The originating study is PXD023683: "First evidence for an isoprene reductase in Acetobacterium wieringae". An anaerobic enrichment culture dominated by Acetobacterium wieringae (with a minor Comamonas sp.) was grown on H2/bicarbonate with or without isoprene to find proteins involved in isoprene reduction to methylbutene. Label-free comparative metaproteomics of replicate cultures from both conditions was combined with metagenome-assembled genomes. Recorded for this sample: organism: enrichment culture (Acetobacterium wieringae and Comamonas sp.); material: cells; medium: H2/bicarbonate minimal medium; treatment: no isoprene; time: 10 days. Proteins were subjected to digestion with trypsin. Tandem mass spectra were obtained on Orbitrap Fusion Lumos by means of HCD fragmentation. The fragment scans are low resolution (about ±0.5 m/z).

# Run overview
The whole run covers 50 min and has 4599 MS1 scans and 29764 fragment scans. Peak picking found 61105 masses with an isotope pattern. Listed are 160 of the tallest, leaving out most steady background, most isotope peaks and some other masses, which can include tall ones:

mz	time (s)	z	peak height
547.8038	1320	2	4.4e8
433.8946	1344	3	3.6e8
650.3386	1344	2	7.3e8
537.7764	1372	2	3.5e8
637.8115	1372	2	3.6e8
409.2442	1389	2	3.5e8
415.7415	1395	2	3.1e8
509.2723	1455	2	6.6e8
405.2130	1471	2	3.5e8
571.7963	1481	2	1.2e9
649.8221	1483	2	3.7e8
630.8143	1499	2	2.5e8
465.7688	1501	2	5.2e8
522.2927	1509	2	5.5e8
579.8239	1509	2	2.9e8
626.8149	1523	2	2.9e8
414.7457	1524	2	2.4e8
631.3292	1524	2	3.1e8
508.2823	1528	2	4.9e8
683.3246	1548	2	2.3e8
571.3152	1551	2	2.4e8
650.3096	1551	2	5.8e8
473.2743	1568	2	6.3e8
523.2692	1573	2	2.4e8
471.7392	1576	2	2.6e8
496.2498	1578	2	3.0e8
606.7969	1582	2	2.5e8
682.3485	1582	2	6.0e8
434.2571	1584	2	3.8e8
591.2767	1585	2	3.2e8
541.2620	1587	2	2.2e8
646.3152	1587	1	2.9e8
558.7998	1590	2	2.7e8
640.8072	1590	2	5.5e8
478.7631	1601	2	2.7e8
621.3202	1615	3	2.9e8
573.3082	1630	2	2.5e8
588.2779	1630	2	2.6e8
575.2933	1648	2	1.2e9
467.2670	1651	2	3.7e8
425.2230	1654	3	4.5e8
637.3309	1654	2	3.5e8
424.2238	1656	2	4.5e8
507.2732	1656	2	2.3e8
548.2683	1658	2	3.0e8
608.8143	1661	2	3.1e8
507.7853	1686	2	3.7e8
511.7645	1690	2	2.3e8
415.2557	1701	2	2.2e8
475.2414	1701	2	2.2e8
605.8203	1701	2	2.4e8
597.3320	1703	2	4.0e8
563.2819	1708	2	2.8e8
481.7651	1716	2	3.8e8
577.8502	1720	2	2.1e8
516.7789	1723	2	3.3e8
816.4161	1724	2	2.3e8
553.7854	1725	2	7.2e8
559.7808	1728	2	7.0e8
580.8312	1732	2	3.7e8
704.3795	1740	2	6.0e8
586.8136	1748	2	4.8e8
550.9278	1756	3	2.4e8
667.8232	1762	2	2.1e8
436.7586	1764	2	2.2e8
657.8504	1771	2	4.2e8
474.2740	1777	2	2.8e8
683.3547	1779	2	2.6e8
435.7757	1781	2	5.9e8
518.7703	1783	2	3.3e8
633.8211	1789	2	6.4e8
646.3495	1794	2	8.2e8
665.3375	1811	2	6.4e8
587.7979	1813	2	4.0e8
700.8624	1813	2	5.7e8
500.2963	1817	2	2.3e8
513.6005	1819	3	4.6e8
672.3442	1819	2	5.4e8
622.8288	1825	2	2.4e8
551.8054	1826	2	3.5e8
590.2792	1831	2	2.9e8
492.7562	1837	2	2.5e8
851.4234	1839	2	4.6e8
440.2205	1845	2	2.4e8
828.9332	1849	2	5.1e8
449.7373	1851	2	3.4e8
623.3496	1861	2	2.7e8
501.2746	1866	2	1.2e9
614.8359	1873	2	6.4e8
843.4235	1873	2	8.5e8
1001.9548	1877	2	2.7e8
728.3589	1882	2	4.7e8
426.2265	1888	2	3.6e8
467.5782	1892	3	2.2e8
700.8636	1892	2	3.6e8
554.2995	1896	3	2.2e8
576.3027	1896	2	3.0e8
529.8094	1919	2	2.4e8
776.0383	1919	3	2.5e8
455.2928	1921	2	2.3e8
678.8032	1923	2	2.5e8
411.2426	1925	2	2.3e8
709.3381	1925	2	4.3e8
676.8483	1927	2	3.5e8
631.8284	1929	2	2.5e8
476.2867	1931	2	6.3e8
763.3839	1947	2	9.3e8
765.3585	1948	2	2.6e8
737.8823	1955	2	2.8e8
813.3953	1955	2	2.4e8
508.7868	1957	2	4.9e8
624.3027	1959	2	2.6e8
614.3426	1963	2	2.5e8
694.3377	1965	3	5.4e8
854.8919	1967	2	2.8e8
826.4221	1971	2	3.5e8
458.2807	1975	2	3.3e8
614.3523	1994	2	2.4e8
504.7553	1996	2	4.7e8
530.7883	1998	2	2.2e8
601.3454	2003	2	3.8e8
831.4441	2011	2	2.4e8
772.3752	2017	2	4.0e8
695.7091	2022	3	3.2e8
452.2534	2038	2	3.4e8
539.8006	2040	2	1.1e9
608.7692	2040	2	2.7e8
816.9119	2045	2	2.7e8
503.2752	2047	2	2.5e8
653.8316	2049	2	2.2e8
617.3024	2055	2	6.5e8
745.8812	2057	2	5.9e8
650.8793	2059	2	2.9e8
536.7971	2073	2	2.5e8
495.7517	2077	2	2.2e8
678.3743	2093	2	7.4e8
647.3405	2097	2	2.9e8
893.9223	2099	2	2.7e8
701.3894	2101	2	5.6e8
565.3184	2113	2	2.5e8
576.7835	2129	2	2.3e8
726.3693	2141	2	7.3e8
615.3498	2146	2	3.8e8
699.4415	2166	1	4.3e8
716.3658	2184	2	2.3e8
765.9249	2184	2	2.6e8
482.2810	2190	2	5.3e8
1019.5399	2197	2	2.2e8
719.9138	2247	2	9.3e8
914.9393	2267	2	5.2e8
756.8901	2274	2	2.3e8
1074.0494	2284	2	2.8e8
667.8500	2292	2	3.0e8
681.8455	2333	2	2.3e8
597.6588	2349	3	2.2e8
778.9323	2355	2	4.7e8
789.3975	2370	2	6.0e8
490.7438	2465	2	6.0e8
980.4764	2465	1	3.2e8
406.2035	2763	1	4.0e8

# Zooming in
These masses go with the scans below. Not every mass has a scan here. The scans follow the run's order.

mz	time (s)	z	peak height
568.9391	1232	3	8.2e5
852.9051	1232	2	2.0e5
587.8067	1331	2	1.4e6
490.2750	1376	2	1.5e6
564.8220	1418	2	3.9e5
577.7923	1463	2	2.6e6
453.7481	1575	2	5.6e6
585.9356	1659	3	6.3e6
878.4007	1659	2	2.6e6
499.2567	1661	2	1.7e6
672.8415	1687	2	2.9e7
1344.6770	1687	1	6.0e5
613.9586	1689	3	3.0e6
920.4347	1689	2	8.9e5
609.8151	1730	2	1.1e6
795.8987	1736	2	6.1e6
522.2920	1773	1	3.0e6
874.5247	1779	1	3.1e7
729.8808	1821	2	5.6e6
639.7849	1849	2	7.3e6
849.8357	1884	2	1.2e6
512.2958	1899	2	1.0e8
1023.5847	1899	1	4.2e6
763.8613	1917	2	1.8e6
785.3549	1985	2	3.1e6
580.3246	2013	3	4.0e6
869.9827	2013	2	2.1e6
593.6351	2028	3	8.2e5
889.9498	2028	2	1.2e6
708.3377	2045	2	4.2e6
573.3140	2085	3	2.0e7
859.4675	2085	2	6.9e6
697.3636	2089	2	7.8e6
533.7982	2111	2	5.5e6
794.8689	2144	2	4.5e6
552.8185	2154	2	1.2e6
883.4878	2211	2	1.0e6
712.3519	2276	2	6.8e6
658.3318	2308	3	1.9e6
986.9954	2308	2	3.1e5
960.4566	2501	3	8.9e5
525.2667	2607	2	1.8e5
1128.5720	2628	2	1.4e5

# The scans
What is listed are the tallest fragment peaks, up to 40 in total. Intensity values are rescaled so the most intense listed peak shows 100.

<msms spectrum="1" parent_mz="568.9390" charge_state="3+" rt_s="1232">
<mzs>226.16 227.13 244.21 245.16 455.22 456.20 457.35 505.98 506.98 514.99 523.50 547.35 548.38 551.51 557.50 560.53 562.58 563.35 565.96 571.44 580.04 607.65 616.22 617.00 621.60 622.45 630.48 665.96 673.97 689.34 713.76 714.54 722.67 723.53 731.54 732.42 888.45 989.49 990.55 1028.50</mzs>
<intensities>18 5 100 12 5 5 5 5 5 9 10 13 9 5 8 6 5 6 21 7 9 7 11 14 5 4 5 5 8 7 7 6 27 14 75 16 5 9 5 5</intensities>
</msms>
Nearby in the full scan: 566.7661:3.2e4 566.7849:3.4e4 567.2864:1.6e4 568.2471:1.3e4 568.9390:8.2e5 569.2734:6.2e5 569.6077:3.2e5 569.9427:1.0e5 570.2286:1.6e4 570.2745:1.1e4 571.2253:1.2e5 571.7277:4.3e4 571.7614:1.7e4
Top candidate: DDNKTDKNNITSDPK (99%)
Fragment annotation:
  226.16 y2-H2O
  244.21 y2
  455.22 b4-H2O
  457.35 b8-H2O 2+
  523.50 b9 2+
  547.35 y5
  557.50 y10-H2O 2+
  580.04 b10 2+
  617.00 y11 2+
  630.48 b11 2+
  673.97 b12 2+
  689.34 b6
  731.54 b13 2+
  888.45 y8
  1028.50 b9-NH3

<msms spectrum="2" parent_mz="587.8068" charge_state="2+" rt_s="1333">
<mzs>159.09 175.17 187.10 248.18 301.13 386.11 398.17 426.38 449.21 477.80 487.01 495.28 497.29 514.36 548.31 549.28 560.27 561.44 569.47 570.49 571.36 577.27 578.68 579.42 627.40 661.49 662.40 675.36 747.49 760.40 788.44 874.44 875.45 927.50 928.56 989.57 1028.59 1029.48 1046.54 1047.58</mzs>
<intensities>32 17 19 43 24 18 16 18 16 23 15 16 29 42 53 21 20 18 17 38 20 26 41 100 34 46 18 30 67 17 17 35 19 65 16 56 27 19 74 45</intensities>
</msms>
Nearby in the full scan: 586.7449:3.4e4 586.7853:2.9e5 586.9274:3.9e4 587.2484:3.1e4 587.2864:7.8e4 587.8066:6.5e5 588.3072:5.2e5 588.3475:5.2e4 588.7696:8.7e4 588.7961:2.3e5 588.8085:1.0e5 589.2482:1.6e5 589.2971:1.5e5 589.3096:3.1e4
Top candidate: KGDNVIGNETK (99%)
Fragment annotation:
  248.18 y2
  301.13 b3
  398.17 b4-NH3
  495.28 y9 2+
  497.29 b5-NH3
  514.36 b5
  548.31 y5
  549.28 y5 13C
  578.68 precursor-H2O 2+
  627.40 b6
  661.49 y6
  662.40 y6 13C
  760.40 y7
  874.44 y8
  875.45 y8 13C
  927.50 b9
  928.56 b9 13C
  989.57 y9
  1028.59 b10
  1029.48 b10 13C
  1046.54 y10
  1047.58 y10 13C

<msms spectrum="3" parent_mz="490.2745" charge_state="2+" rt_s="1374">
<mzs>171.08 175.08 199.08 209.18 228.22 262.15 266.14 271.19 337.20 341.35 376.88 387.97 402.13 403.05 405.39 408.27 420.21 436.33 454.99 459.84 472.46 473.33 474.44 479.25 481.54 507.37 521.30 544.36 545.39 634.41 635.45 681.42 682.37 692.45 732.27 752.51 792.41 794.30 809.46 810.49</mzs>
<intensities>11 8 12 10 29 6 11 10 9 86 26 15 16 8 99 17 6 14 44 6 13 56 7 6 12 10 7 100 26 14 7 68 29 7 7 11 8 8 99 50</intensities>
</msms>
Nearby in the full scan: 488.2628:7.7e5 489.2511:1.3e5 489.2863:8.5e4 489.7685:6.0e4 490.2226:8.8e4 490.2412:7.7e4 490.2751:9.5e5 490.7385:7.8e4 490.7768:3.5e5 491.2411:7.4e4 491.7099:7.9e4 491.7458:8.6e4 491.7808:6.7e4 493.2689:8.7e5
Top candidate: AVGAHAANIR (99%)
Fragment annotation:
  171.08 b2
  175.08 y1
  228.22 b3
  271.19 a4 or y2-NH3
  341.35 y6 2+
  376.88 y7 2+
  402.13 y3
  405.39 y8 2+
  408.27 a5
  436.33 b5
  454.99 y9 2+
  473.33 y4
  474.44 y4 13C
  479.25 a6
  481.54 precursor-H2O 2+
  507.37 b6
  544.36 y5
  545.39 y5 13C
  681.42 y6
  682.37 y6 13C
  692.45 b8
  752.51 y7
  792.41 y8-NH3
  809.46 y8
  810.49 y8 13C

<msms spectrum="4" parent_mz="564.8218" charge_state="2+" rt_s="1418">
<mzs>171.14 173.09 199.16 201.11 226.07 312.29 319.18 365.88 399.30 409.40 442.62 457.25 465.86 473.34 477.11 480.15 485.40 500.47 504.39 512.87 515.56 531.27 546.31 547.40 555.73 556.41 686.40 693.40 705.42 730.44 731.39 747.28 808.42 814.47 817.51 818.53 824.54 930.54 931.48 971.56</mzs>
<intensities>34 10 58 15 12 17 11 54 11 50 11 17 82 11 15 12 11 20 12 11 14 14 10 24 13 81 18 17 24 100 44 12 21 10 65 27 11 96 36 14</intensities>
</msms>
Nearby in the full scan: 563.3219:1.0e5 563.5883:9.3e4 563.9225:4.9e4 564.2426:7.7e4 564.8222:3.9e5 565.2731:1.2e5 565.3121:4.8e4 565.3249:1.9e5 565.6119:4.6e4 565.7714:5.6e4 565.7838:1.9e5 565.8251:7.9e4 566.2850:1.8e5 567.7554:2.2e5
Top candidate: VVLSPESNRK (99%)
Fragment annotation:
  171.14 a2
  199.16 b2
  312.29 b3
  365.88 y6 2+
  399.30 b4
  409.40 y7 2+
  465.86 y8 2+
  504.39 y4
  515.56 y9 2+
  555.73 precursor-H2O 2+
  730.44 y6
  731.39 y6 13C
  808.42 b8-H2O
  817.51 y7
  818.53 y7 13C
  930.54 y8
  931.48 y8 13C

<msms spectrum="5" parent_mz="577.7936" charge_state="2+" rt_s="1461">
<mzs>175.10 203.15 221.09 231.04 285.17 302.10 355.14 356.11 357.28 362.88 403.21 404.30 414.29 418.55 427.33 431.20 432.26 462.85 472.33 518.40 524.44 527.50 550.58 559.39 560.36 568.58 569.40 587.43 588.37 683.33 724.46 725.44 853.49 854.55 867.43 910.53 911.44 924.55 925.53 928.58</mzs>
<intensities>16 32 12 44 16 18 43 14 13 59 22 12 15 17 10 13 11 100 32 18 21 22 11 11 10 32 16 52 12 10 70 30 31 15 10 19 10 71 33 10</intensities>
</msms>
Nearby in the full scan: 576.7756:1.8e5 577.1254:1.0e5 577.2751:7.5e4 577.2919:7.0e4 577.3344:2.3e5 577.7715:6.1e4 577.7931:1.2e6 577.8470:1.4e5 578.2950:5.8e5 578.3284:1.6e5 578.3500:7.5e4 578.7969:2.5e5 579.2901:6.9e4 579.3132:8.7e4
Top candidate: TEAEHDAIIR (99%)
Fragment annotation:
  175.10 y1
  203.15 a2
  231.04 b2
  302.10 b3
  362.88 y6 2+
  403.21 a4
  427.33 y7 2+
  431.20 b4
  462.85 y8 2+
  472.33 y4
  518.40 y9-H2O 2+
  527.50 y9 2+
  568.58 precursor-H2O 2+
  587.43 y5
  588.37 y5 13C
  683.33 b6
  724.46 y6
  725.44 y6 13C
  853.49 y7
  854.55 y7 13C
  867.43 b8
  924.55 y8
  925.53 y8 13C

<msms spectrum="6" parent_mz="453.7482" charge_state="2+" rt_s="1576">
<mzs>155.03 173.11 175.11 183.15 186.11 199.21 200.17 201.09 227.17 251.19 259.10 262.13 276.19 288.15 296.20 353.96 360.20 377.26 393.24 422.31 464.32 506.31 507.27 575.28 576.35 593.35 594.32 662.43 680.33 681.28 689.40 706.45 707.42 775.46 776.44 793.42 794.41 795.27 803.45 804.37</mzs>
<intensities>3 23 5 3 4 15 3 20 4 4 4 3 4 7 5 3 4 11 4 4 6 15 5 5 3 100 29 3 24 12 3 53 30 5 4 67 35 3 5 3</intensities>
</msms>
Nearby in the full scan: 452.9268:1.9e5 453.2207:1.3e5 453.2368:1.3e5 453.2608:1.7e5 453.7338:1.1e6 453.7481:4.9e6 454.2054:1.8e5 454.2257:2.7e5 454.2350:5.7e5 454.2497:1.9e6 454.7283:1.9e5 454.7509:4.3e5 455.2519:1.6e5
Top candidate: LSISETTR (99%)
Fragment annotation:
  173.11 a2
  175.11 y1
  183.15 b2-H2O
  201.09 b2
  259.10 y2-NH3
  276.19 y2
  296.20 b3-H2O
  360.20 y3-NH3
  377.26 y3
  506.31 y4
  507.27 y4 13C
  575.28 y5-H2O
  593.35 y5
  594.32 y5 13C
  689.40 y6-NH3
  706.45 y6
  707.42 y6 13C
  775.46 y7-H2O
  793.42 y7
  794.41 y7 13C

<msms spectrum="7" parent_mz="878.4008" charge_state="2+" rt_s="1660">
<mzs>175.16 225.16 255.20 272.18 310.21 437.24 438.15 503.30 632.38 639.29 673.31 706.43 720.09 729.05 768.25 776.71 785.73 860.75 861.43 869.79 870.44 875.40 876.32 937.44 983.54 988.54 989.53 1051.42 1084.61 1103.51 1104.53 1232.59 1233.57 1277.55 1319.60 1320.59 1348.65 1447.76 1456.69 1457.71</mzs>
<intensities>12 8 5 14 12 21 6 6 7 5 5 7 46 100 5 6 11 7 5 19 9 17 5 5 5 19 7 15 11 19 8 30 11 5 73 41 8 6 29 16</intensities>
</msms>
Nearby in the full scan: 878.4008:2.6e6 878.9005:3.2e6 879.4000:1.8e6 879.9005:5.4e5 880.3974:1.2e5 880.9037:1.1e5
Top candidate: WIHSEDINEENVDR (99%)
Fragment annotation:
  175.16 y1
  272.18 a2 or y2-H2O
  437.24 b3
  503.30 y4
  632.38 y5
  720.09 y12-H2O 2+
  729.05 y12 2+
  768.25 b6
  785.73 y13 2+
  875.40 y7
  876.32 y7 13C
  988.54 y8
  989.53 y8 13C
  1103.51 y9
  1104.53 y9 13C
  1232.59 y10
  1233.57 y10 13C
  1319.60 y11
  1320.59 y11 13C
  1456.69 y12
  1457.71 y12 13C

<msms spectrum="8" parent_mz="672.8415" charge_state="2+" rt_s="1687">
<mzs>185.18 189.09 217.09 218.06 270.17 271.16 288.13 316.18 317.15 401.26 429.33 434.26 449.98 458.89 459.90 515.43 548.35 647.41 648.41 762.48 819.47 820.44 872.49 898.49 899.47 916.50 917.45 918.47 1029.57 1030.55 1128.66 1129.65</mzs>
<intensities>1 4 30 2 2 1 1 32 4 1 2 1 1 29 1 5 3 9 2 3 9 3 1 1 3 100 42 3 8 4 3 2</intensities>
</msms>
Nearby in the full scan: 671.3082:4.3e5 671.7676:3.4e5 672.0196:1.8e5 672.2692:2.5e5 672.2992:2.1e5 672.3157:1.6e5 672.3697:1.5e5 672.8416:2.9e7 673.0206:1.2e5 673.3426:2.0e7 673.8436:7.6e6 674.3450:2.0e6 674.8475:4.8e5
Top candidate: SEVLPGDVNTGTR (99%)
Fragment annotation:
  189.09 a2
  217.09 b2
  316.18 b3
  429.33 b4
  434.26 y4
  458.89 y9 2+
  515.43 y10 2+
  548.35 y5
  647.41 y6
  648.41 y6 13C
  762.48 y7
  819.47 y8
  820.44 y8 13C
  898.49 y9-H2O
  899.47 y9-NH3
  916.50 y9
  917.45 y9 13C
  1029.57 y10
  1030.55 y10 13C
  1128.66 y11
  1129.65 y11 13C

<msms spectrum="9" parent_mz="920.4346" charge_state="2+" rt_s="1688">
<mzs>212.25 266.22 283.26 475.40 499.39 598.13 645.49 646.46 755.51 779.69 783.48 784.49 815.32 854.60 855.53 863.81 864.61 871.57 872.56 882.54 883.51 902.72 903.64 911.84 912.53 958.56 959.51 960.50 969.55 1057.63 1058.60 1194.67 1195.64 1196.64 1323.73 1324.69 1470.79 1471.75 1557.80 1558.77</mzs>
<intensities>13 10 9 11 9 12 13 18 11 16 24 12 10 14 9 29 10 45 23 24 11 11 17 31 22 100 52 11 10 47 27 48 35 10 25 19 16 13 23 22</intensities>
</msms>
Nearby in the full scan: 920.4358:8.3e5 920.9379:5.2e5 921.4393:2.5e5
Top candidate: NPASFEHVSPEAVGNER (99%)
Fragment annotation:
  212.25 b2
  266.22 b3-NH3
  283.26 b3
  475.40 y4
  499.39 b5-H2O
  598.13 y11 2+
  645.49 y6
  646.46 b6
  755.51 a7
  779.69 y14 2+
  783.48 b7
  784.49 b7 13C
  815.32 y15 2+
  863.81 y16 2+
  871.57 y8
  872.56 y8 13C
  882.54 b8
  883.51 b8 13C
  911.84 precursor-H2O 2+
  958.56 y9
  959.51 y9 13C
  969.55 b9
  1057.63 y10
  1058.60 y10 13C
  1194.67 y11
  1323.73 y12
  1324.69 y12 13C
  1470.79 y13
  1471.75 y13 13C
  1557.80 y14
  1558.77 y14 13C

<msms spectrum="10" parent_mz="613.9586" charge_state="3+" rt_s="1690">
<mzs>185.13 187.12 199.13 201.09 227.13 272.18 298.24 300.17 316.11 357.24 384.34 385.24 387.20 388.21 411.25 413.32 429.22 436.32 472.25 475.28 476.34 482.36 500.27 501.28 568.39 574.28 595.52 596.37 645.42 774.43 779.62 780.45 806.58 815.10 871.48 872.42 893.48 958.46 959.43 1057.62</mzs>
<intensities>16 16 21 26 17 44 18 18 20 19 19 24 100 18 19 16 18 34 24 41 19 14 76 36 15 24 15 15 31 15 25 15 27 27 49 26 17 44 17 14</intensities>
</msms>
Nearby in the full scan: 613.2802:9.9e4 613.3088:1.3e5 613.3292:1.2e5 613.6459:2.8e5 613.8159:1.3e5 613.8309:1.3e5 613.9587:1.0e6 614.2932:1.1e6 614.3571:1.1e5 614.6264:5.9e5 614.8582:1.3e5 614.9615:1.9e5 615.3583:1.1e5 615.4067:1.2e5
Same neutral mass as scan 9, in a different charge state and at about the same time. Recurring here: that scan's y4, y6, y8, y9, y10, y14 2+ and y15 2+.
Top candidate: NPASFEHVSPEAVGNER (99%)
Fragment annotation:
  436.32 y8 2+
  475.28 y4
  500.27 b5-NH3
  574.28 y5
  645.42 y6
  774.43 y7
  779.62 y14 2+
  815.10 y15 2+
  871.48 y8
  872.42 y8 13C
  958.46 y9
  959.43 y9 13C
  1057.62 y10

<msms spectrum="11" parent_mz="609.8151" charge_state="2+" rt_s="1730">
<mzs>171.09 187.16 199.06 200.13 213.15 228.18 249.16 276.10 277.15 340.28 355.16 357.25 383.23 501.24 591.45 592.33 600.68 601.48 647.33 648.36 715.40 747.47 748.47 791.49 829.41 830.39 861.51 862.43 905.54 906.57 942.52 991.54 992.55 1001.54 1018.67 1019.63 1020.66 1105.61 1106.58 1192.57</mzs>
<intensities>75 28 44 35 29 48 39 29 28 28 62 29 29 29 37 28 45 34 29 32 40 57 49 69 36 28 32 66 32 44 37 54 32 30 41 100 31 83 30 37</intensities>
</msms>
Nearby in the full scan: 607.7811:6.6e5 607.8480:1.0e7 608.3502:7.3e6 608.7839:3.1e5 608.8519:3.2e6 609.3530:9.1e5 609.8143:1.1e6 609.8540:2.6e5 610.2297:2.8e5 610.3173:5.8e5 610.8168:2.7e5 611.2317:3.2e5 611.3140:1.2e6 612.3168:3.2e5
Top candidate: INEASELSIDK (55%)
Fragment annotation:
  228.18 b2
  340.28 b3-NH3
  357.25 b3
  600.68 precursor-H2O 2+
  791.49 y7
  862.43 y8
  991.54 y9
  992.55 y9 13C
  1105.61 y10
  1106.58 y10 13C

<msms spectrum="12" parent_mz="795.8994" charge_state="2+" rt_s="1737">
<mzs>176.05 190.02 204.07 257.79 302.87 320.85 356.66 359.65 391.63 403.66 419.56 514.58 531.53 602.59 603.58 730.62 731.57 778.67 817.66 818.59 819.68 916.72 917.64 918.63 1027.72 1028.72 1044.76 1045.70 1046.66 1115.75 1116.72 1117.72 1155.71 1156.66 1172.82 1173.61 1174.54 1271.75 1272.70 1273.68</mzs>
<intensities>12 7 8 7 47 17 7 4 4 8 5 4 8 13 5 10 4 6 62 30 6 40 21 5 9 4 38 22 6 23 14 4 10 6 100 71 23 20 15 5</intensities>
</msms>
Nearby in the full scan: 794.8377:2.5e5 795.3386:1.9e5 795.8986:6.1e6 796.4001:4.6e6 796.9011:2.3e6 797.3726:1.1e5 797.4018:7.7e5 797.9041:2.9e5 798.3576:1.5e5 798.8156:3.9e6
Top candidate: ATM[+15.9949]VGAQVSQAQLDR (99%)
Fragment annotation:
  419.56 b4
  531.53 y4
  602.59 y5
  603.58 y5 13C
  730.62 y6
  731.57 y6 13C
  817.66 y7
  818.59 y7 13C
  916.72 y8
  917.64 y8 13C
  1027.72 y9-NH3
  1028.72 y9-NH3 13C
  1044.76 y9
  1045.70 y9 13C
  1115.75 y10
  1116.72 y10 13C
  1155.71 y11-NH3
  1156.66 y11-NH3 13C
  1172.82 y11
  1271.75 y12
  1272.70 y12 13C

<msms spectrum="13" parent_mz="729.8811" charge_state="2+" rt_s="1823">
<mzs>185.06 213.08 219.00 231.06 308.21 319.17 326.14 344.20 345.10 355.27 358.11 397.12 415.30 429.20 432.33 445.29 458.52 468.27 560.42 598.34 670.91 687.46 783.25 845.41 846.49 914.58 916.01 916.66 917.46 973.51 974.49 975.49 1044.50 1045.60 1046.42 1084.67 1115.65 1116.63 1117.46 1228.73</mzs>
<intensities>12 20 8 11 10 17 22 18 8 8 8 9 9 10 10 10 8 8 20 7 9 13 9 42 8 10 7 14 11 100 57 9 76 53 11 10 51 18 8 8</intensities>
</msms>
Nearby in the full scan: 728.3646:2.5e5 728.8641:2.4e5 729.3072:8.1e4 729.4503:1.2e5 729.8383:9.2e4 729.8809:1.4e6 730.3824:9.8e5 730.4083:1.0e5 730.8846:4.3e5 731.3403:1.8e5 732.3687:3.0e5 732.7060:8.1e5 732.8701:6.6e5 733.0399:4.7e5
Top candidate: ETLAAGADAVQIGSR (99%)
Fragment annotation:
  213.08 b2-H2O
  231.06 b2
  319.17 y3
  326.14 b3-H2O
  344.20 b3
  397.12 b4-H2O
  415.30 b4
  432.33 y4
  468.27 b5-H2O
  560.42 y5
  845.41 y8
  846.49 y8 13C
  916.66 y9
  973.51 y10
  974.49 y10 13C
  1044.50 y11
  1045.60 y11 13C
  1115.65 y12
  1116.63 y12 13C
  1228.73 y13

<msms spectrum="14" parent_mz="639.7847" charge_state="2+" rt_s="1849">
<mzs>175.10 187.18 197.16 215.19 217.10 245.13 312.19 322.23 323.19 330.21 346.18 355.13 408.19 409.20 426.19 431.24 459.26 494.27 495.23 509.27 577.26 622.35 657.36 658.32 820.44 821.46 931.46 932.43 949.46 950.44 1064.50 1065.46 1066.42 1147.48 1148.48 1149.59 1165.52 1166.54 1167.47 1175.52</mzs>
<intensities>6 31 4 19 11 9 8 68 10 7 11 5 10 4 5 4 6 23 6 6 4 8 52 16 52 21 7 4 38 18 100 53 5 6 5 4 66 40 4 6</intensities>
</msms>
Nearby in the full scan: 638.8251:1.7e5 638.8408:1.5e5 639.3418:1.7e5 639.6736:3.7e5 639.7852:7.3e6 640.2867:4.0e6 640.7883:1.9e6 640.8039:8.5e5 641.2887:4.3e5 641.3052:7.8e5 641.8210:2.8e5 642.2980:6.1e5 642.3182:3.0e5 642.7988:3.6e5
Top candidate: ITDEYYGDFR (99%)
Fragment annotation:
  175.10 y1
  187.18 a2
  197.16 b2-H2O
  215.19 b2
  312.19 b3-H2O
  322.23 y2
  330.21 b3
  431.24 a4
  459.26 b4
  494.27 y4
  495.23 y4 13C
  622.35 b5
  657.36 y5
  658.32 y5 13C
  820.44 y6
  821.46 y6 13C
  931.46 y7-H2O
  949.46 y7
  950.44 y7 13C
  1064.50 y8
  1065.46 y8 13C
  1147.48 y9-H2O
  1165.52 y9
  1166.54 y9 13C

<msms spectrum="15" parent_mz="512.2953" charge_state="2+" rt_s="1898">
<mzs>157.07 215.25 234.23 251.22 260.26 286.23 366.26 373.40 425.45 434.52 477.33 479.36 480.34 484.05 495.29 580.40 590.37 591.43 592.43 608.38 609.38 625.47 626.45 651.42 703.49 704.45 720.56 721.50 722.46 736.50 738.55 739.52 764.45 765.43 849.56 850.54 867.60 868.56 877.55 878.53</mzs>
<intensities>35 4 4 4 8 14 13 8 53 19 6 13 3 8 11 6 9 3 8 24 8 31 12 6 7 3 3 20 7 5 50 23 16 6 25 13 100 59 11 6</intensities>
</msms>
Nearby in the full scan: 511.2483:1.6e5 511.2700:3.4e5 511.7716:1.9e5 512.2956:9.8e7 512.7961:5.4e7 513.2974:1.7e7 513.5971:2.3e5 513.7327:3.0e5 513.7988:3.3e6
Top candidate: GVELDHLIK (99%)
Fragment annotation:
  157.07 b2
  260.26 y2
  286.23 b3
  373.40 y3
  425.45 y7-H2O 2+
  434.52 y7 2+
  484.05 y8 2+
  608.38 y5-NH3
  609.38 y5-NH3 13C
  625.47 y5
  626.45 y5 13C
  651.42 b6
  720.56 y6-H2O
  721.50 y6-NH3
  722.46 y6-NH3 13C
  736.50 a7
  738.55 y6
  739.52 y6 13C
  764.45 b7
  765.43 b7 13C
  849.56 y7-H2O or a8
  867.60 y7
  868.56 y7 13C
  877.55 b8
  878.53 b8 13C

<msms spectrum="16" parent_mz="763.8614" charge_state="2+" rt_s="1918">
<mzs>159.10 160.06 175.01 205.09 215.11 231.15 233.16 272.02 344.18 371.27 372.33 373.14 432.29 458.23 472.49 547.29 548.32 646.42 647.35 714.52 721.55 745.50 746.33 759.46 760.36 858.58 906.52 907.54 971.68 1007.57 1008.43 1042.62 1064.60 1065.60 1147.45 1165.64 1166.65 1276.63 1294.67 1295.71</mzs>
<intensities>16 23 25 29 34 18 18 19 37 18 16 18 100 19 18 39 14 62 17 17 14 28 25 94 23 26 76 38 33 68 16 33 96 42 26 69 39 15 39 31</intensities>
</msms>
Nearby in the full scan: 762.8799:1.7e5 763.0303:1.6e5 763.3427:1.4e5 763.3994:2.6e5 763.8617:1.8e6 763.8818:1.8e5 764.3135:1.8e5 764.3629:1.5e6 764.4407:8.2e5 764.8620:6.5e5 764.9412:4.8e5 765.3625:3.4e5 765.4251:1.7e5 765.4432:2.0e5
Top candidate: MTETGTFIVN[+0.9840]GAER (99%)
Fragment annotation:
  175.01 y1
  205.09 a2
  215.11 b2-H2O
  233.16 b2
  344.18 b3-H2O
  371.27 y7-H2O 2+
  432.29 y4
  547.29 y5
  548.32 y5 13C
  646.42 y6
  647.35 y6 13C
  759.46 y7
  760.36 y7 13C
  906.52 y8
  907.54 y8 13C
  1007.57 y9
  1008.43 y9 13C
  1064.60 y10
  1065.60 y10 13C
  1165.64 y11
  1166.65 y11 13C
  1276.63 y12-H2O
  1294.67 y12
  1295.71 y12 13C

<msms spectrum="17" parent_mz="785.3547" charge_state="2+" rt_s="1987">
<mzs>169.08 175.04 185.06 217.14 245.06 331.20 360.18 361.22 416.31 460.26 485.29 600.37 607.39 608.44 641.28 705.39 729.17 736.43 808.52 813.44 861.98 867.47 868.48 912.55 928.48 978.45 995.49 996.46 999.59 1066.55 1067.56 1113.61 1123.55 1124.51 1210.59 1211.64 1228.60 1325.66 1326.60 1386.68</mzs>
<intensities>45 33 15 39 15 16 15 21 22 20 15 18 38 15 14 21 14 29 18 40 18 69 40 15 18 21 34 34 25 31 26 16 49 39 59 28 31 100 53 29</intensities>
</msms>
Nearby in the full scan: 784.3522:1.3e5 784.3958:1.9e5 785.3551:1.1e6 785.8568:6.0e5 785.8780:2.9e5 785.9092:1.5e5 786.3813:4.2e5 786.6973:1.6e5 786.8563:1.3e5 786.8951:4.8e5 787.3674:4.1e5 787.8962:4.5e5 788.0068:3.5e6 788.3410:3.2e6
Top candidate: LMDSGAQMEFVADR (99%)
Fragment annotation:
  175.04 y1
  217.14 a2
  245.06 b2
  360.18 b3
  361.22 y3
  460.26 y4
  607.39 y5
  608.44 y5 13C
  729.17 y13 2+
  736.43 y6
  867.47 y7
  868.48 y7 13C
  978.45 y8-NH3
  995.49 y8
  1066.55 y9
  1067.56 y9 13C
  1123.55 y10
  1124.51 y10 13C
  1210.59 y11
  1211.64 y11 13C
  1325.66 y12
  1326.60 y12 13C

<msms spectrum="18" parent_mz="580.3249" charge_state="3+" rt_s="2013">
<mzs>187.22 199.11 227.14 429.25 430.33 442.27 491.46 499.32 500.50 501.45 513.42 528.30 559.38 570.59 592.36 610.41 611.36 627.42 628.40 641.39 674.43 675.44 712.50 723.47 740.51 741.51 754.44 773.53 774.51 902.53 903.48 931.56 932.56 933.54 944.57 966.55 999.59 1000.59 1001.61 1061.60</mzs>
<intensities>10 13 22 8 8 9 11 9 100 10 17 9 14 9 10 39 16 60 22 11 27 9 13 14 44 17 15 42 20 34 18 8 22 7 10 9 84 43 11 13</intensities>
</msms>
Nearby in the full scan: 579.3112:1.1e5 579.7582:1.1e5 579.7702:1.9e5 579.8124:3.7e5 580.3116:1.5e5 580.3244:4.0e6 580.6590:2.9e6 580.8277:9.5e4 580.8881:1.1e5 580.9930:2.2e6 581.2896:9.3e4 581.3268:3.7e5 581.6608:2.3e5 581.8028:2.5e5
Top candidate: KIEAANLPEVDEALVK (99%)
Fragment annotation:
  430.33 y4
  442.27 b4
  491.46 y9-H2O 2+
  500.50 y9 2+
  513.42 b5
  559.38 y5
  610.41 b6-NH3
  611.36 b6-NH3 13C
  627.42 b6
  628.40 b6 13C
  674.43 y6
  675.44 y6 13C
  712.50 a7
  723.47 b7-NH3
  740.51 b7
  741.51 b7 13C
  773.53 y7
  774.51 y7 13C
  902.53 y8
  903.48 y8 13C
  966.55 b9
  999.59 y9
  1000.59 y9 13C

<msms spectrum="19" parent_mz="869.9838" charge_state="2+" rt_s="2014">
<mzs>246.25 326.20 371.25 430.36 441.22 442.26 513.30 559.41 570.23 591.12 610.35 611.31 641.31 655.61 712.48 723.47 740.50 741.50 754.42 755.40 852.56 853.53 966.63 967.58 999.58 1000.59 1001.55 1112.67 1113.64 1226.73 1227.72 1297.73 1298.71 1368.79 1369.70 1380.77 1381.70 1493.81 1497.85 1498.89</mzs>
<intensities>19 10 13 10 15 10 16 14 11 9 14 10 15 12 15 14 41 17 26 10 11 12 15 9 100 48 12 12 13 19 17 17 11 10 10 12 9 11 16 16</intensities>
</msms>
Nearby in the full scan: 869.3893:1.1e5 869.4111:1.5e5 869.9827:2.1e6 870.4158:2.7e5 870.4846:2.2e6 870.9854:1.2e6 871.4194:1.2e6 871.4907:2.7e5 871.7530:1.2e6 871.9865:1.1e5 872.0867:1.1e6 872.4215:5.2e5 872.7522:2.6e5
Same neutral mass as scan 18, in a different charge state and at about the same time. The peaks in common include that scan's b5, b7, b9, y4, y5 and y9.
Top candidate: KIEAANLPEVDEALVK (99%)
Fragment annotation:
  246.25 y2
  371.25 b3
  430.36 y4
  513.30 b5
  559.41 y5
  591.12 b11 2+
  610.35 b6-NH3
  655.61 b12 2+
  712.48 a7
  723.47 b7-NH3
  740.50 b7
  741.50 b7 13C
  966.63 b9
  967.58 b9 13C
  999.58 y9
  1000.59 y9 13C
  1112.67 y10
  1226.73 y11
  1227.72 y11 13C
  1297.73 y12
  1298.71 y12 13C
  1368.79 y13
  1380.77 b13
  1381.70 b13 13C
  1493.81 b14
  1497.85 y14
  1498.89 y14 13C

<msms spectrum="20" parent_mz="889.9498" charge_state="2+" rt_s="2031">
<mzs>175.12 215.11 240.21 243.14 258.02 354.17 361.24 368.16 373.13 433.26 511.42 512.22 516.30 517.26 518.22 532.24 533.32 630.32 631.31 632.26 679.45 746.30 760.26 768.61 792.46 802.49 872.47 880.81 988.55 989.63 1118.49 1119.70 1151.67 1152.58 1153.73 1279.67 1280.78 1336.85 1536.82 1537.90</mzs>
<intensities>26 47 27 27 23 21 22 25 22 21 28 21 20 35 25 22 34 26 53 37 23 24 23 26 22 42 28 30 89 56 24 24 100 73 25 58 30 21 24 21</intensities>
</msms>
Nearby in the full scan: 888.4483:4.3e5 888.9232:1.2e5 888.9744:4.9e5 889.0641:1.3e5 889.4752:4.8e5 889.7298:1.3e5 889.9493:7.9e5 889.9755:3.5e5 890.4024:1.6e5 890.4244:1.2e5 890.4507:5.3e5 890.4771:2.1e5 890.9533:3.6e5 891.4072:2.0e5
Top candidate: EIEQQYVSGLVTAGER (99%)
Fragment annotation:
  175.12 y1
  215.11 a2
  243.14 b2
  354.17 b3-H2O
  361.24 y3
  516.30 y5-NH3
  533.32 y5
  631.31 y12-H2O 2+
  802.49 y8
  872.47 b7-H2O or y9-NH3
  880.81 precursor-H2O 2+
  988.55 y10
  989.63 y10 13C
  1151.67 y11
  1152.58 y11 13C
  1279.67 y12
  1280.78 y12 13C
  1536.82 y14
  1537.90 y14 13C

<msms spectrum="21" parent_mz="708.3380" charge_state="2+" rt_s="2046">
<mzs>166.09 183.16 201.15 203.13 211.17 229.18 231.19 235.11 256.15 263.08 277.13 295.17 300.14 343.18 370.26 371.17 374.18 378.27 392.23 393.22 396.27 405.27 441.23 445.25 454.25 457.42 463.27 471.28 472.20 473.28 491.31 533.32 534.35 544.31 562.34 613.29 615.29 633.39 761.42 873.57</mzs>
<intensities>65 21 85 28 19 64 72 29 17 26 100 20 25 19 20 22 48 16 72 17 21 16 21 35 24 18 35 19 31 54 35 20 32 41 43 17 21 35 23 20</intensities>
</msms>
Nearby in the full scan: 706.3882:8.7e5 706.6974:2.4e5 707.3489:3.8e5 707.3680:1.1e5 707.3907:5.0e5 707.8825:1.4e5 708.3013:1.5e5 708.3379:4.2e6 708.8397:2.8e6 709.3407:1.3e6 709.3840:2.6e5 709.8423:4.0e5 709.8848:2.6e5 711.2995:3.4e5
Top candidate: EVYVAAQSTATEF (99%)
Fragment annotation:
  166.09 y1
  201.15 a2
  211.17 b2-H2O
  229.18 b2
  295.17 y2
  374.18 b3-H2O
  378.27 y3-H2O
  392.23 b3
  393.22 b3 13C
  396.27 y3
  463.27 a4
  473.28 b4-H2O
  491.31 b4
  534.35 a5
  544.31 b5-H2O
  562.34 b5
  615.29 b6-H2O
  633.39 b6
  761.42 b7

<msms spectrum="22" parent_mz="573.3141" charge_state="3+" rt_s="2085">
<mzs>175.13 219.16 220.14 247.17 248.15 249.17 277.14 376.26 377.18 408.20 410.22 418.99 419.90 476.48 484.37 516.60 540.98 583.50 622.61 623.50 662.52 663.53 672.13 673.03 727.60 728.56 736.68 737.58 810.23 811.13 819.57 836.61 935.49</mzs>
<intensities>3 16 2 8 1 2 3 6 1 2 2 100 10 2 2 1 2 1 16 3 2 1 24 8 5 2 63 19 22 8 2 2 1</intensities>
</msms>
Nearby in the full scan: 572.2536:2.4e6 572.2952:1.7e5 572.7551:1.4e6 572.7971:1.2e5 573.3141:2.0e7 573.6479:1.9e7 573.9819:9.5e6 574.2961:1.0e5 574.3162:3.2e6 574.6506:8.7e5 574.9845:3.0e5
Top candidate: VFEVYEDPRVPLVR (99%)
Fragment annotation:
  175.13 y1
  219.16 a2
  247.17 b2
  376.26 b3
  377.18 b3 13C
  418.99 y7 2+
  540.98 y9 2+
  622.61 y10 2+
  672.13 y11 2+
  727.60 y12-H2O 2+
  736.68 y12 2+
  810.23 y13 2+
  836.61 y7

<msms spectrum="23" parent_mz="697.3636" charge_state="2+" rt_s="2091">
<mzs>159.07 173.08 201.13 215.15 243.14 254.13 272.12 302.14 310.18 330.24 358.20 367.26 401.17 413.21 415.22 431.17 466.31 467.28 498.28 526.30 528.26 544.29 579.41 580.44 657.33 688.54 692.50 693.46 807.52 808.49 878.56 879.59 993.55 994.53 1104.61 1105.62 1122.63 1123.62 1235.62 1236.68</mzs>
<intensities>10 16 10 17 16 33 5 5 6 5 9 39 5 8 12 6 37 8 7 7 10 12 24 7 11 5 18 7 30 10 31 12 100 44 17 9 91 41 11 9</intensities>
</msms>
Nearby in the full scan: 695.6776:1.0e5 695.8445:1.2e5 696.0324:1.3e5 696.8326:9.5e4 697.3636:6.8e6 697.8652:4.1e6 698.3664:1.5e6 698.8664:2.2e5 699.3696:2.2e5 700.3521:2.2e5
Top candidate: ASLEDADIIVGYK (99%)
Fragment annotation:
  159.07 b2
  254.13 b3-H2O
  272.12 b3
  310.18 y2
  367.26 y3
  401.17 b4
  466.31 y4
  467.28 y4 13C
  498.28 b5-H2O
  579.41 y5
  580.44 y5 13C
  688.54 precursor-H2O 2+
  692.50 y6
  693.46 y6 13C
  807.52 y7
  808.49 y7 13C
  878.56 y8
  879.59 y8 13C
  993.55 y9
  994.53 y9 13C
  1104.61 y10-H2O
  1122.63 y10
  1123.62 y10 13C
  1235.62 y11
  1236.68 y11 13C

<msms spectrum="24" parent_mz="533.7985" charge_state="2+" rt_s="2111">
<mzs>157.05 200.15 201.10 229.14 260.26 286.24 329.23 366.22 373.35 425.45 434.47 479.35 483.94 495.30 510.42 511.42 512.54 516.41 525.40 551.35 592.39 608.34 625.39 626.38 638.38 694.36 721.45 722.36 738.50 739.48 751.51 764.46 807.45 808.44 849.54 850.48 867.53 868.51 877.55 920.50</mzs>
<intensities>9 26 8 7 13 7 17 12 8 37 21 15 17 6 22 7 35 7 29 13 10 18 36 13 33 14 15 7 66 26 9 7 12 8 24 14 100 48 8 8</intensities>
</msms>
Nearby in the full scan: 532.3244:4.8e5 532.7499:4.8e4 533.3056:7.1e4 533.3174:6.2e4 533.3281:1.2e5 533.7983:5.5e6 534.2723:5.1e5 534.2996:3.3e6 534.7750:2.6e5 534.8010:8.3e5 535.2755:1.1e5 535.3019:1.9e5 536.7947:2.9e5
Against scan 15, this peptide measures about 43.01 Da heavier. Recurring here: scan 15's y2, y3, y5, y6, y7, y7 2+ and y8 2+. Shifted by that mass: scan 15's b2 to 200.15, b3 to 329.23, b6 to 694.36, b7 to 807.45, b8 to 920.50.
Top candidate: [+43.0058]-GVELDHLIK (60%)
Fragment annotation:
  200.15 b2
  260.26 y2
  329.23 b3
  373.35 y3
  425.45 y7-H2O 2+
  434.47 y7 2+
  483.94 y8 2+
  510.42 y4
  511.42 y4 13C
  608.34 y5-NH3
  625.39 y5
  626.38 y5 13C
  694.36 b6
  721.45 y6-NH3
  722.36 y6-NH3 13C
  738.50 y6
  739.48 y6 13C
  807.45 b7
  808.44 b7 13C
  849.54 y7-H2O
  867.53 y7
  868.51 y7 13C
  920.50 b8

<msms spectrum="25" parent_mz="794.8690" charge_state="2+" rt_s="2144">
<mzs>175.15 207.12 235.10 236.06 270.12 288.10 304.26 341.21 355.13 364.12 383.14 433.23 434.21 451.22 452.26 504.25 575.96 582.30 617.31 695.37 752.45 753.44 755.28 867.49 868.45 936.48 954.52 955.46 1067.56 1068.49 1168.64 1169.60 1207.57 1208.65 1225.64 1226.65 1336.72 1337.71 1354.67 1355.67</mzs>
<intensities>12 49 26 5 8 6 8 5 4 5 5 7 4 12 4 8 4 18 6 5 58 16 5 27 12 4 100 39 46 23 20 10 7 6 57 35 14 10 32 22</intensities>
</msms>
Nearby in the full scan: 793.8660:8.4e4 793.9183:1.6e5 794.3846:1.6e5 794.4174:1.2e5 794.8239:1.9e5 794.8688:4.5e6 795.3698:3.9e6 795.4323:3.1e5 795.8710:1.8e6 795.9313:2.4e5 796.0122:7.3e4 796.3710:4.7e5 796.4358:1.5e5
Top candidate: AYEGTLSDGLMFER (99%)
Fragment annotation:
  175.15 y1
  207.12 a2
  235.10 b2
  304.26 y2
  364.12 b3
  433.23 y3-H2O
  451.22 y3
  452.26 y3 13C
  504.25 b5-H2O
  575.96 y10-H2O 2+
  582.30 y4
  617.31 b6-H2O
  695.37 y5
  752.45 y6
  753.44 y6 13C
  867.49 y7
  868.45 y7 13C
  936.48 y8-H2O
  954.52 y8
  955.46 y8 13C
  1067.56 y9
  1068.49 y9 13C
  1168.64 y10
  1169.60 y10 13C
  1207.57 y11-H2O
  1225.64 y11
  1226.65 y11 13C
  1336.72 y12-H2O
  1337.71 y12-H2O 13C
  1354.67 y12
  1355.67 y12 13C

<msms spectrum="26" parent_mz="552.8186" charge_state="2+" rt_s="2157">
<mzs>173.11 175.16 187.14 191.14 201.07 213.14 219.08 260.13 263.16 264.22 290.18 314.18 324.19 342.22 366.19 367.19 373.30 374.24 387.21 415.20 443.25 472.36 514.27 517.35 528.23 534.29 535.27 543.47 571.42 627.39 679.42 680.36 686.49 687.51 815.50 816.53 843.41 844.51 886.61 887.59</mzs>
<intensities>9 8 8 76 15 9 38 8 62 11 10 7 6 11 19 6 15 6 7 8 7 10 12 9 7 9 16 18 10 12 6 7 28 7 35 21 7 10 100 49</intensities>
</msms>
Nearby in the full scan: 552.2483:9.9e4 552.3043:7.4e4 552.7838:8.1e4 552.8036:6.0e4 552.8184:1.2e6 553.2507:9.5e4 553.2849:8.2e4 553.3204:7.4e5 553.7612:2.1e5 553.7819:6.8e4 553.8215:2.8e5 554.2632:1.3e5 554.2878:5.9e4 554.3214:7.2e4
Top candidate: AFAEDVVLLK (99%)
Fragment annotation:
  191.14 a2
  201.07 b2-H2O
  219.08 b2
  260.13 y2
  290.18 b3
  373.30 y3
  472.36 y4
  517.35 y9 2+
  534.29 b5
  571.42 y5
  686.49 y6
  687.51 y6 13C
  815.50 y7
  816.53 y7 13C
  886.61 y8
  887.59 y8 13C

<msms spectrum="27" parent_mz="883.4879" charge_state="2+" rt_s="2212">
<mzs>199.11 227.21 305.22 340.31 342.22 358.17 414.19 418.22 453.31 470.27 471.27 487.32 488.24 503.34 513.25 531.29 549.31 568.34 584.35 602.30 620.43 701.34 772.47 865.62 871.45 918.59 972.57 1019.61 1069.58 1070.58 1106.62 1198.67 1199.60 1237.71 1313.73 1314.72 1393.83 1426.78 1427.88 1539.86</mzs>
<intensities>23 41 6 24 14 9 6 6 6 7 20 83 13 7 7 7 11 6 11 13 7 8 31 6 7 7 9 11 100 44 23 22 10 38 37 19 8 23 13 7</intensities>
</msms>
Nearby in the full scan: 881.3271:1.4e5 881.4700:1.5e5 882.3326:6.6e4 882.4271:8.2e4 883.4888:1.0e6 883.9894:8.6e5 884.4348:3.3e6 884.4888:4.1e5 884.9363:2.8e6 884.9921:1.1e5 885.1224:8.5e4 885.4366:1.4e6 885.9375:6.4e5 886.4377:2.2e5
Top candidate: LIILDEPTVAVDPQSR (99%)
Fragment annotation:
  199.11 a2
  227.21 b2
  340.31 b3
  453.31 b4
  470.27 y4-NH3
  487.32 y4
  488.24 y4 13C
  568.34 b5
  584.35 y5-H2O
  602.30 y5
  701.34 y6
  772.47 y7
  871.45 y8
  972.57 y9
  1069.58 y10
  1070.58 y10 13C
  1198.67 y11
  1199.60 y11 13C
  1313.73 y12
  1314.72 y12 13C
  1426.78 y13
  1427.88 y13 13C
  1539.86 y14

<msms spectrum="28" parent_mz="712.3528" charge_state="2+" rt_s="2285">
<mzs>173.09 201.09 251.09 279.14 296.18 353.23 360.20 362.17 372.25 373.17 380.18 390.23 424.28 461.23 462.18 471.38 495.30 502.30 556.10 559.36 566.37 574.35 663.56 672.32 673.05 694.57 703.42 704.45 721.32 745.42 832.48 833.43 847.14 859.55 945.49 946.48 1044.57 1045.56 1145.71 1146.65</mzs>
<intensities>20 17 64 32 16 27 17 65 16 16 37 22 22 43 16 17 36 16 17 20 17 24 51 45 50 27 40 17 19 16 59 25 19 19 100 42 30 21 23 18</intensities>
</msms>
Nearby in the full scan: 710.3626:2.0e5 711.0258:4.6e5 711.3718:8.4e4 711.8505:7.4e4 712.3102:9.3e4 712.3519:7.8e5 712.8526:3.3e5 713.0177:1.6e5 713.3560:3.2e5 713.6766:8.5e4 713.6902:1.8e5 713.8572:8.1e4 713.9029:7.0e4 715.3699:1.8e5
Top candidate: DYTVLEELANEK (99%)
Fragment annotation:
  251.09 a2
  279.14 b2
  362.17 b3-H2O
  372.25 y3-H2O
  373.17 y3-NH3
  380.18 b3
  390.23 y3
  461.23 y4
  462.18 y4 13C
  574.35 y5 or b5-H2O
  721.32 b6
  832.48 y7
  833.43 y7 13C
  945.49 y8
  946.48 y8 13C
  1044.57 y9
  1045.56 y9 13C
  1145.71 y10
  1146.65 y10 13C

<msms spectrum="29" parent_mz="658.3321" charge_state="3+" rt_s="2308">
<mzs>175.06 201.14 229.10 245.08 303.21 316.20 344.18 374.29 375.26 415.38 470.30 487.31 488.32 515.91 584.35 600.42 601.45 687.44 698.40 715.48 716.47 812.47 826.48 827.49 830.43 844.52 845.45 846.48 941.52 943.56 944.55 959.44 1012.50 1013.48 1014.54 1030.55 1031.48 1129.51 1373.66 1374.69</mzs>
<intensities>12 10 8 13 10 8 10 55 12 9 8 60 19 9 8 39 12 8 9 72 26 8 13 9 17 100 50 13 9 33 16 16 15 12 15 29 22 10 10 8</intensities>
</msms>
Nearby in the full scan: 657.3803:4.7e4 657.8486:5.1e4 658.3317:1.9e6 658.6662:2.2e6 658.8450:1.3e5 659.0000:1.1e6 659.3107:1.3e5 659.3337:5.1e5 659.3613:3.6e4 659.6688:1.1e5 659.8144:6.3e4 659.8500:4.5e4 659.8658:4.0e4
Top candidate: EKETNLDEAVEDLIAQR (99%)
Fragment annotation:
  175.06 y1
  303.21 y2
  374.29 y3
  375.26 y3 13C
  487.31 y4
  515.91 b9 2+
  584.35 b5-H2O
  600.42 y5
  601.45 y5 13C
  687.44 b12 2+ or a6
  698.40 b6-NH3 or y6-NH3
  715.48 y6
  716.47 y6 13C
  812.47 b7-H2O
  826.48 y7-H2O
  830.43 b7
  844.52 y7
  845.45 y7 13C
  941.52 b8-H2O
  943.56 y8
  944.55 y8 13C
  959.44 b8
  1012.50 b9-H2O
  1013.48 b9-H2O 13C
  1014.54 y9
  1030.55 b9
  1031.48 b9 13C
  1129.51 b10
  1373.66 b12
  1374.69 b12 13C

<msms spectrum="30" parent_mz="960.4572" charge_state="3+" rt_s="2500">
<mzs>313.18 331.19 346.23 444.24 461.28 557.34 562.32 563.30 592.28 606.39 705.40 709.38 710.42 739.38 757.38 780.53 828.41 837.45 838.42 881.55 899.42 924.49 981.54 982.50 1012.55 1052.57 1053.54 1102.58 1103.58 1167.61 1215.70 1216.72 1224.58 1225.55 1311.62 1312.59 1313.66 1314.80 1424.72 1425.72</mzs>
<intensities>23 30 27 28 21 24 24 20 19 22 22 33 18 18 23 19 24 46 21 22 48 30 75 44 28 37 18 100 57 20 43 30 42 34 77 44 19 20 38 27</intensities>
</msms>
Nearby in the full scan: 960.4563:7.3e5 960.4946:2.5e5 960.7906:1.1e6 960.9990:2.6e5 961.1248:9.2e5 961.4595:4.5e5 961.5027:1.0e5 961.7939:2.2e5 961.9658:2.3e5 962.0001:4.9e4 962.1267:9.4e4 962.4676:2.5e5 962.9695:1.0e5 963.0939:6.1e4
Top candidate: EDPNTSLAALSENILSGDAGSGAFTDAAGK (99%)
Fragment annotation:
  346.23 y4
  444.24 y5-NH3
  461.28 y5
  557.34 b5
  562.32 y6
  709.38 y7
  710.42 y7 13C
  739.38 b7-H2O
  757.38 b7
  780.53 y8
  828.41 b8
  837.45 y9
  838.42 y9 13C
  899.42 b9
  924.49 y10
  981.54 y11
  982.50 y11 13C
  1012.55 b10
  1052.57 y12
  1053.54 y12 13C
  1167.61 y13
  1224.58 y14
  1225.55 y14 13C
  1311.62 y15
  1312.59 y15 13C
  1424.72 y16
  1425.72 y16 13C

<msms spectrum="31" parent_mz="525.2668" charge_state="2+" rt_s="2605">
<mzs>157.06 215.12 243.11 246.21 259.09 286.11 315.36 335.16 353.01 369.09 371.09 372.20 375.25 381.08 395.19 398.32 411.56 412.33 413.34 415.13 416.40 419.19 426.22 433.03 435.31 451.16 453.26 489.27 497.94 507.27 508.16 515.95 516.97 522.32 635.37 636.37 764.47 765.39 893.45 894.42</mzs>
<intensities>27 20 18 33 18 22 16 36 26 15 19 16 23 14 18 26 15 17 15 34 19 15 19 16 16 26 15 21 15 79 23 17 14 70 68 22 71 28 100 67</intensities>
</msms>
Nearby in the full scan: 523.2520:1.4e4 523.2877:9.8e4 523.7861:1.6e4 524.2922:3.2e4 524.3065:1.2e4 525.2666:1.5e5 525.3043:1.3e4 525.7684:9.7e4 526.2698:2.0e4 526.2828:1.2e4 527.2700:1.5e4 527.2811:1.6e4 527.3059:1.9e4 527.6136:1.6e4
Top candidate: [+43.0058]-IEELFEAR (80%)
Fragment annotation:
  157.06 b1
  246.21 y2
  286.11 b2
  375.25 y3
  415.13 b3
  522.32 y4
  635.37 y5
  636.37 y5 13C
  764.47 y6
  765.39 y6 13C
  893.45 y7
  894.42 y7 13C

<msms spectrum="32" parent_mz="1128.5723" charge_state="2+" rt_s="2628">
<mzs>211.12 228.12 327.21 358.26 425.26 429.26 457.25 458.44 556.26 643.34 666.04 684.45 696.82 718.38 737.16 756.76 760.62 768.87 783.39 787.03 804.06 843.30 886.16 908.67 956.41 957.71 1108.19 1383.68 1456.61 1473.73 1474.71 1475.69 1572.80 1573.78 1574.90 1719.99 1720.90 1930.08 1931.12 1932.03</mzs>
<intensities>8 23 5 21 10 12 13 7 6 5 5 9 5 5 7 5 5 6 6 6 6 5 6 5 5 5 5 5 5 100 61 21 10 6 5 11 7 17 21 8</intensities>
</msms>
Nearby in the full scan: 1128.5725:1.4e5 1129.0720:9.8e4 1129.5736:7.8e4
Top candidate: VQVPIFVPGSFELTAMDYSR (90%)
Fragment annotation:
  211.12 b2-NH3
  228.12 b2
  327.21 b3
  425.26 y3
  684.45 b6
  783.39 b7
  787.03 y14 2+
  843.30 y7
  956.41 y8
  1456.61 y13-NH3
  1473.73 y13
  1474.71 y13 13C
  1572.80 y14
  1573.78 y14 13C
  1719.99 y15
  1720.90 y15 13C
  1930.08 y17
  1931.12 y17 13C

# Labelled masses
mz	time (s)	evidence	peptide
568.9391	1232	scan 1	DDNKTDKNNITSDPK
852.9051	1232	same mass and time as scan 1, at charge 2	DDNKTDKNNITSDPK
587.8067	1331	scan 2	KGDNVIGNETK
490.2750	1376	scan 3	AVGAHAANIR
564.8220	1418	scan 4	VVLSPESNRK
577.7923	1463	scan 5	TEAEHDAIIR
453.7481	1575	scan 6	LSISETTR
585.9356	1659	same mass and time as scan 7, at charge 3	WIHSEDINEENVDR
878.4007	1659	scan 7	WIHSEDINEENVDR
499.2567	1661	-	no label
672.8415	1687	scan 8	SEVLPGDVNTGTR
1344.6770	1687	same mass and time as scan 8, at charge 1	SEVLPGDVNTGTR
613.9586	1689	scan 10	NPASFEHVSPEAVGNER
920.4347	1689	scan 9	NPASFEHVSPEAVGNER
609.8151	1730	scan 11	INEASELSIDK (uncertain)
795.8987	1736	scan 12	ATM[+15.9949]VGAQVSQAQLDR
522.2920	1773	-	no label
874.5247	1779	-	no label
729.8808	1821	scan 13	ETLAAGADAVQIGSR
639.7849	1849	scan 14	ITDEYYGDFR
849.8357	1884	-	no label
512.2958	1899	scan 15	GVELDHLIK
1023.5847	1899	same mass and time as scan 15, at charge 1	GVELDHLIK
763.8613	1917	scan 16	MTETGTFIVN[+0.9840]GAER
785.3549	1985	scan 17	LMDSGAQMEFVADR
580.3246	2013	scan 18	KIEAANLPEVDEALVK
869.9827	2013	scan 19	KIEAANLPEVDEALVK
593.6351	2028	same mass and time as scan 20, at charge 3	EIEQQYVSGLVTAGER
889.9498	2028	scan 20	EIEQQYVSGLVTAGER
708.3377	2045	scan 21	EVYVAAQSTATEF
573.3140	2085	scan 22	VFEVYEDPRVPLVR
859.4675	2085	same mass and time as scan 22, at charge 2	VFEVYEDPRVPLVR
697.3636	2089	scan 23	ASLEDADIIVGYK
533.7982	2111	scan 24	[+43.0058]-GVELDHLIK (uncertain)
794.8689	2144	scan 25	AYEGTLSDGLMFER
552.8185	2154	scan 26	AFAEDVVLLK
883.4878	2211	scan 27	LIILDEPTVAVDPQSR
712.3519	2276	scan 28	DYTVLEELANEK
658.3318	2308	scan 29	EKETNLDEAVEDLIAQR
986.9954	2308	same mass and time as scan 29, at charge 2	EKETNLDEAVEDLIAQR
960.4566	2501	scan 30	EDPNTSLAALSENILSGDAGSGAFTDAAGK
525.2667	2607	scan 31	[+43.0058]-IEELFEAR (uncertain)
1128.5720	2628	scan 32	VQVPIFVPGSFELTAMDYSR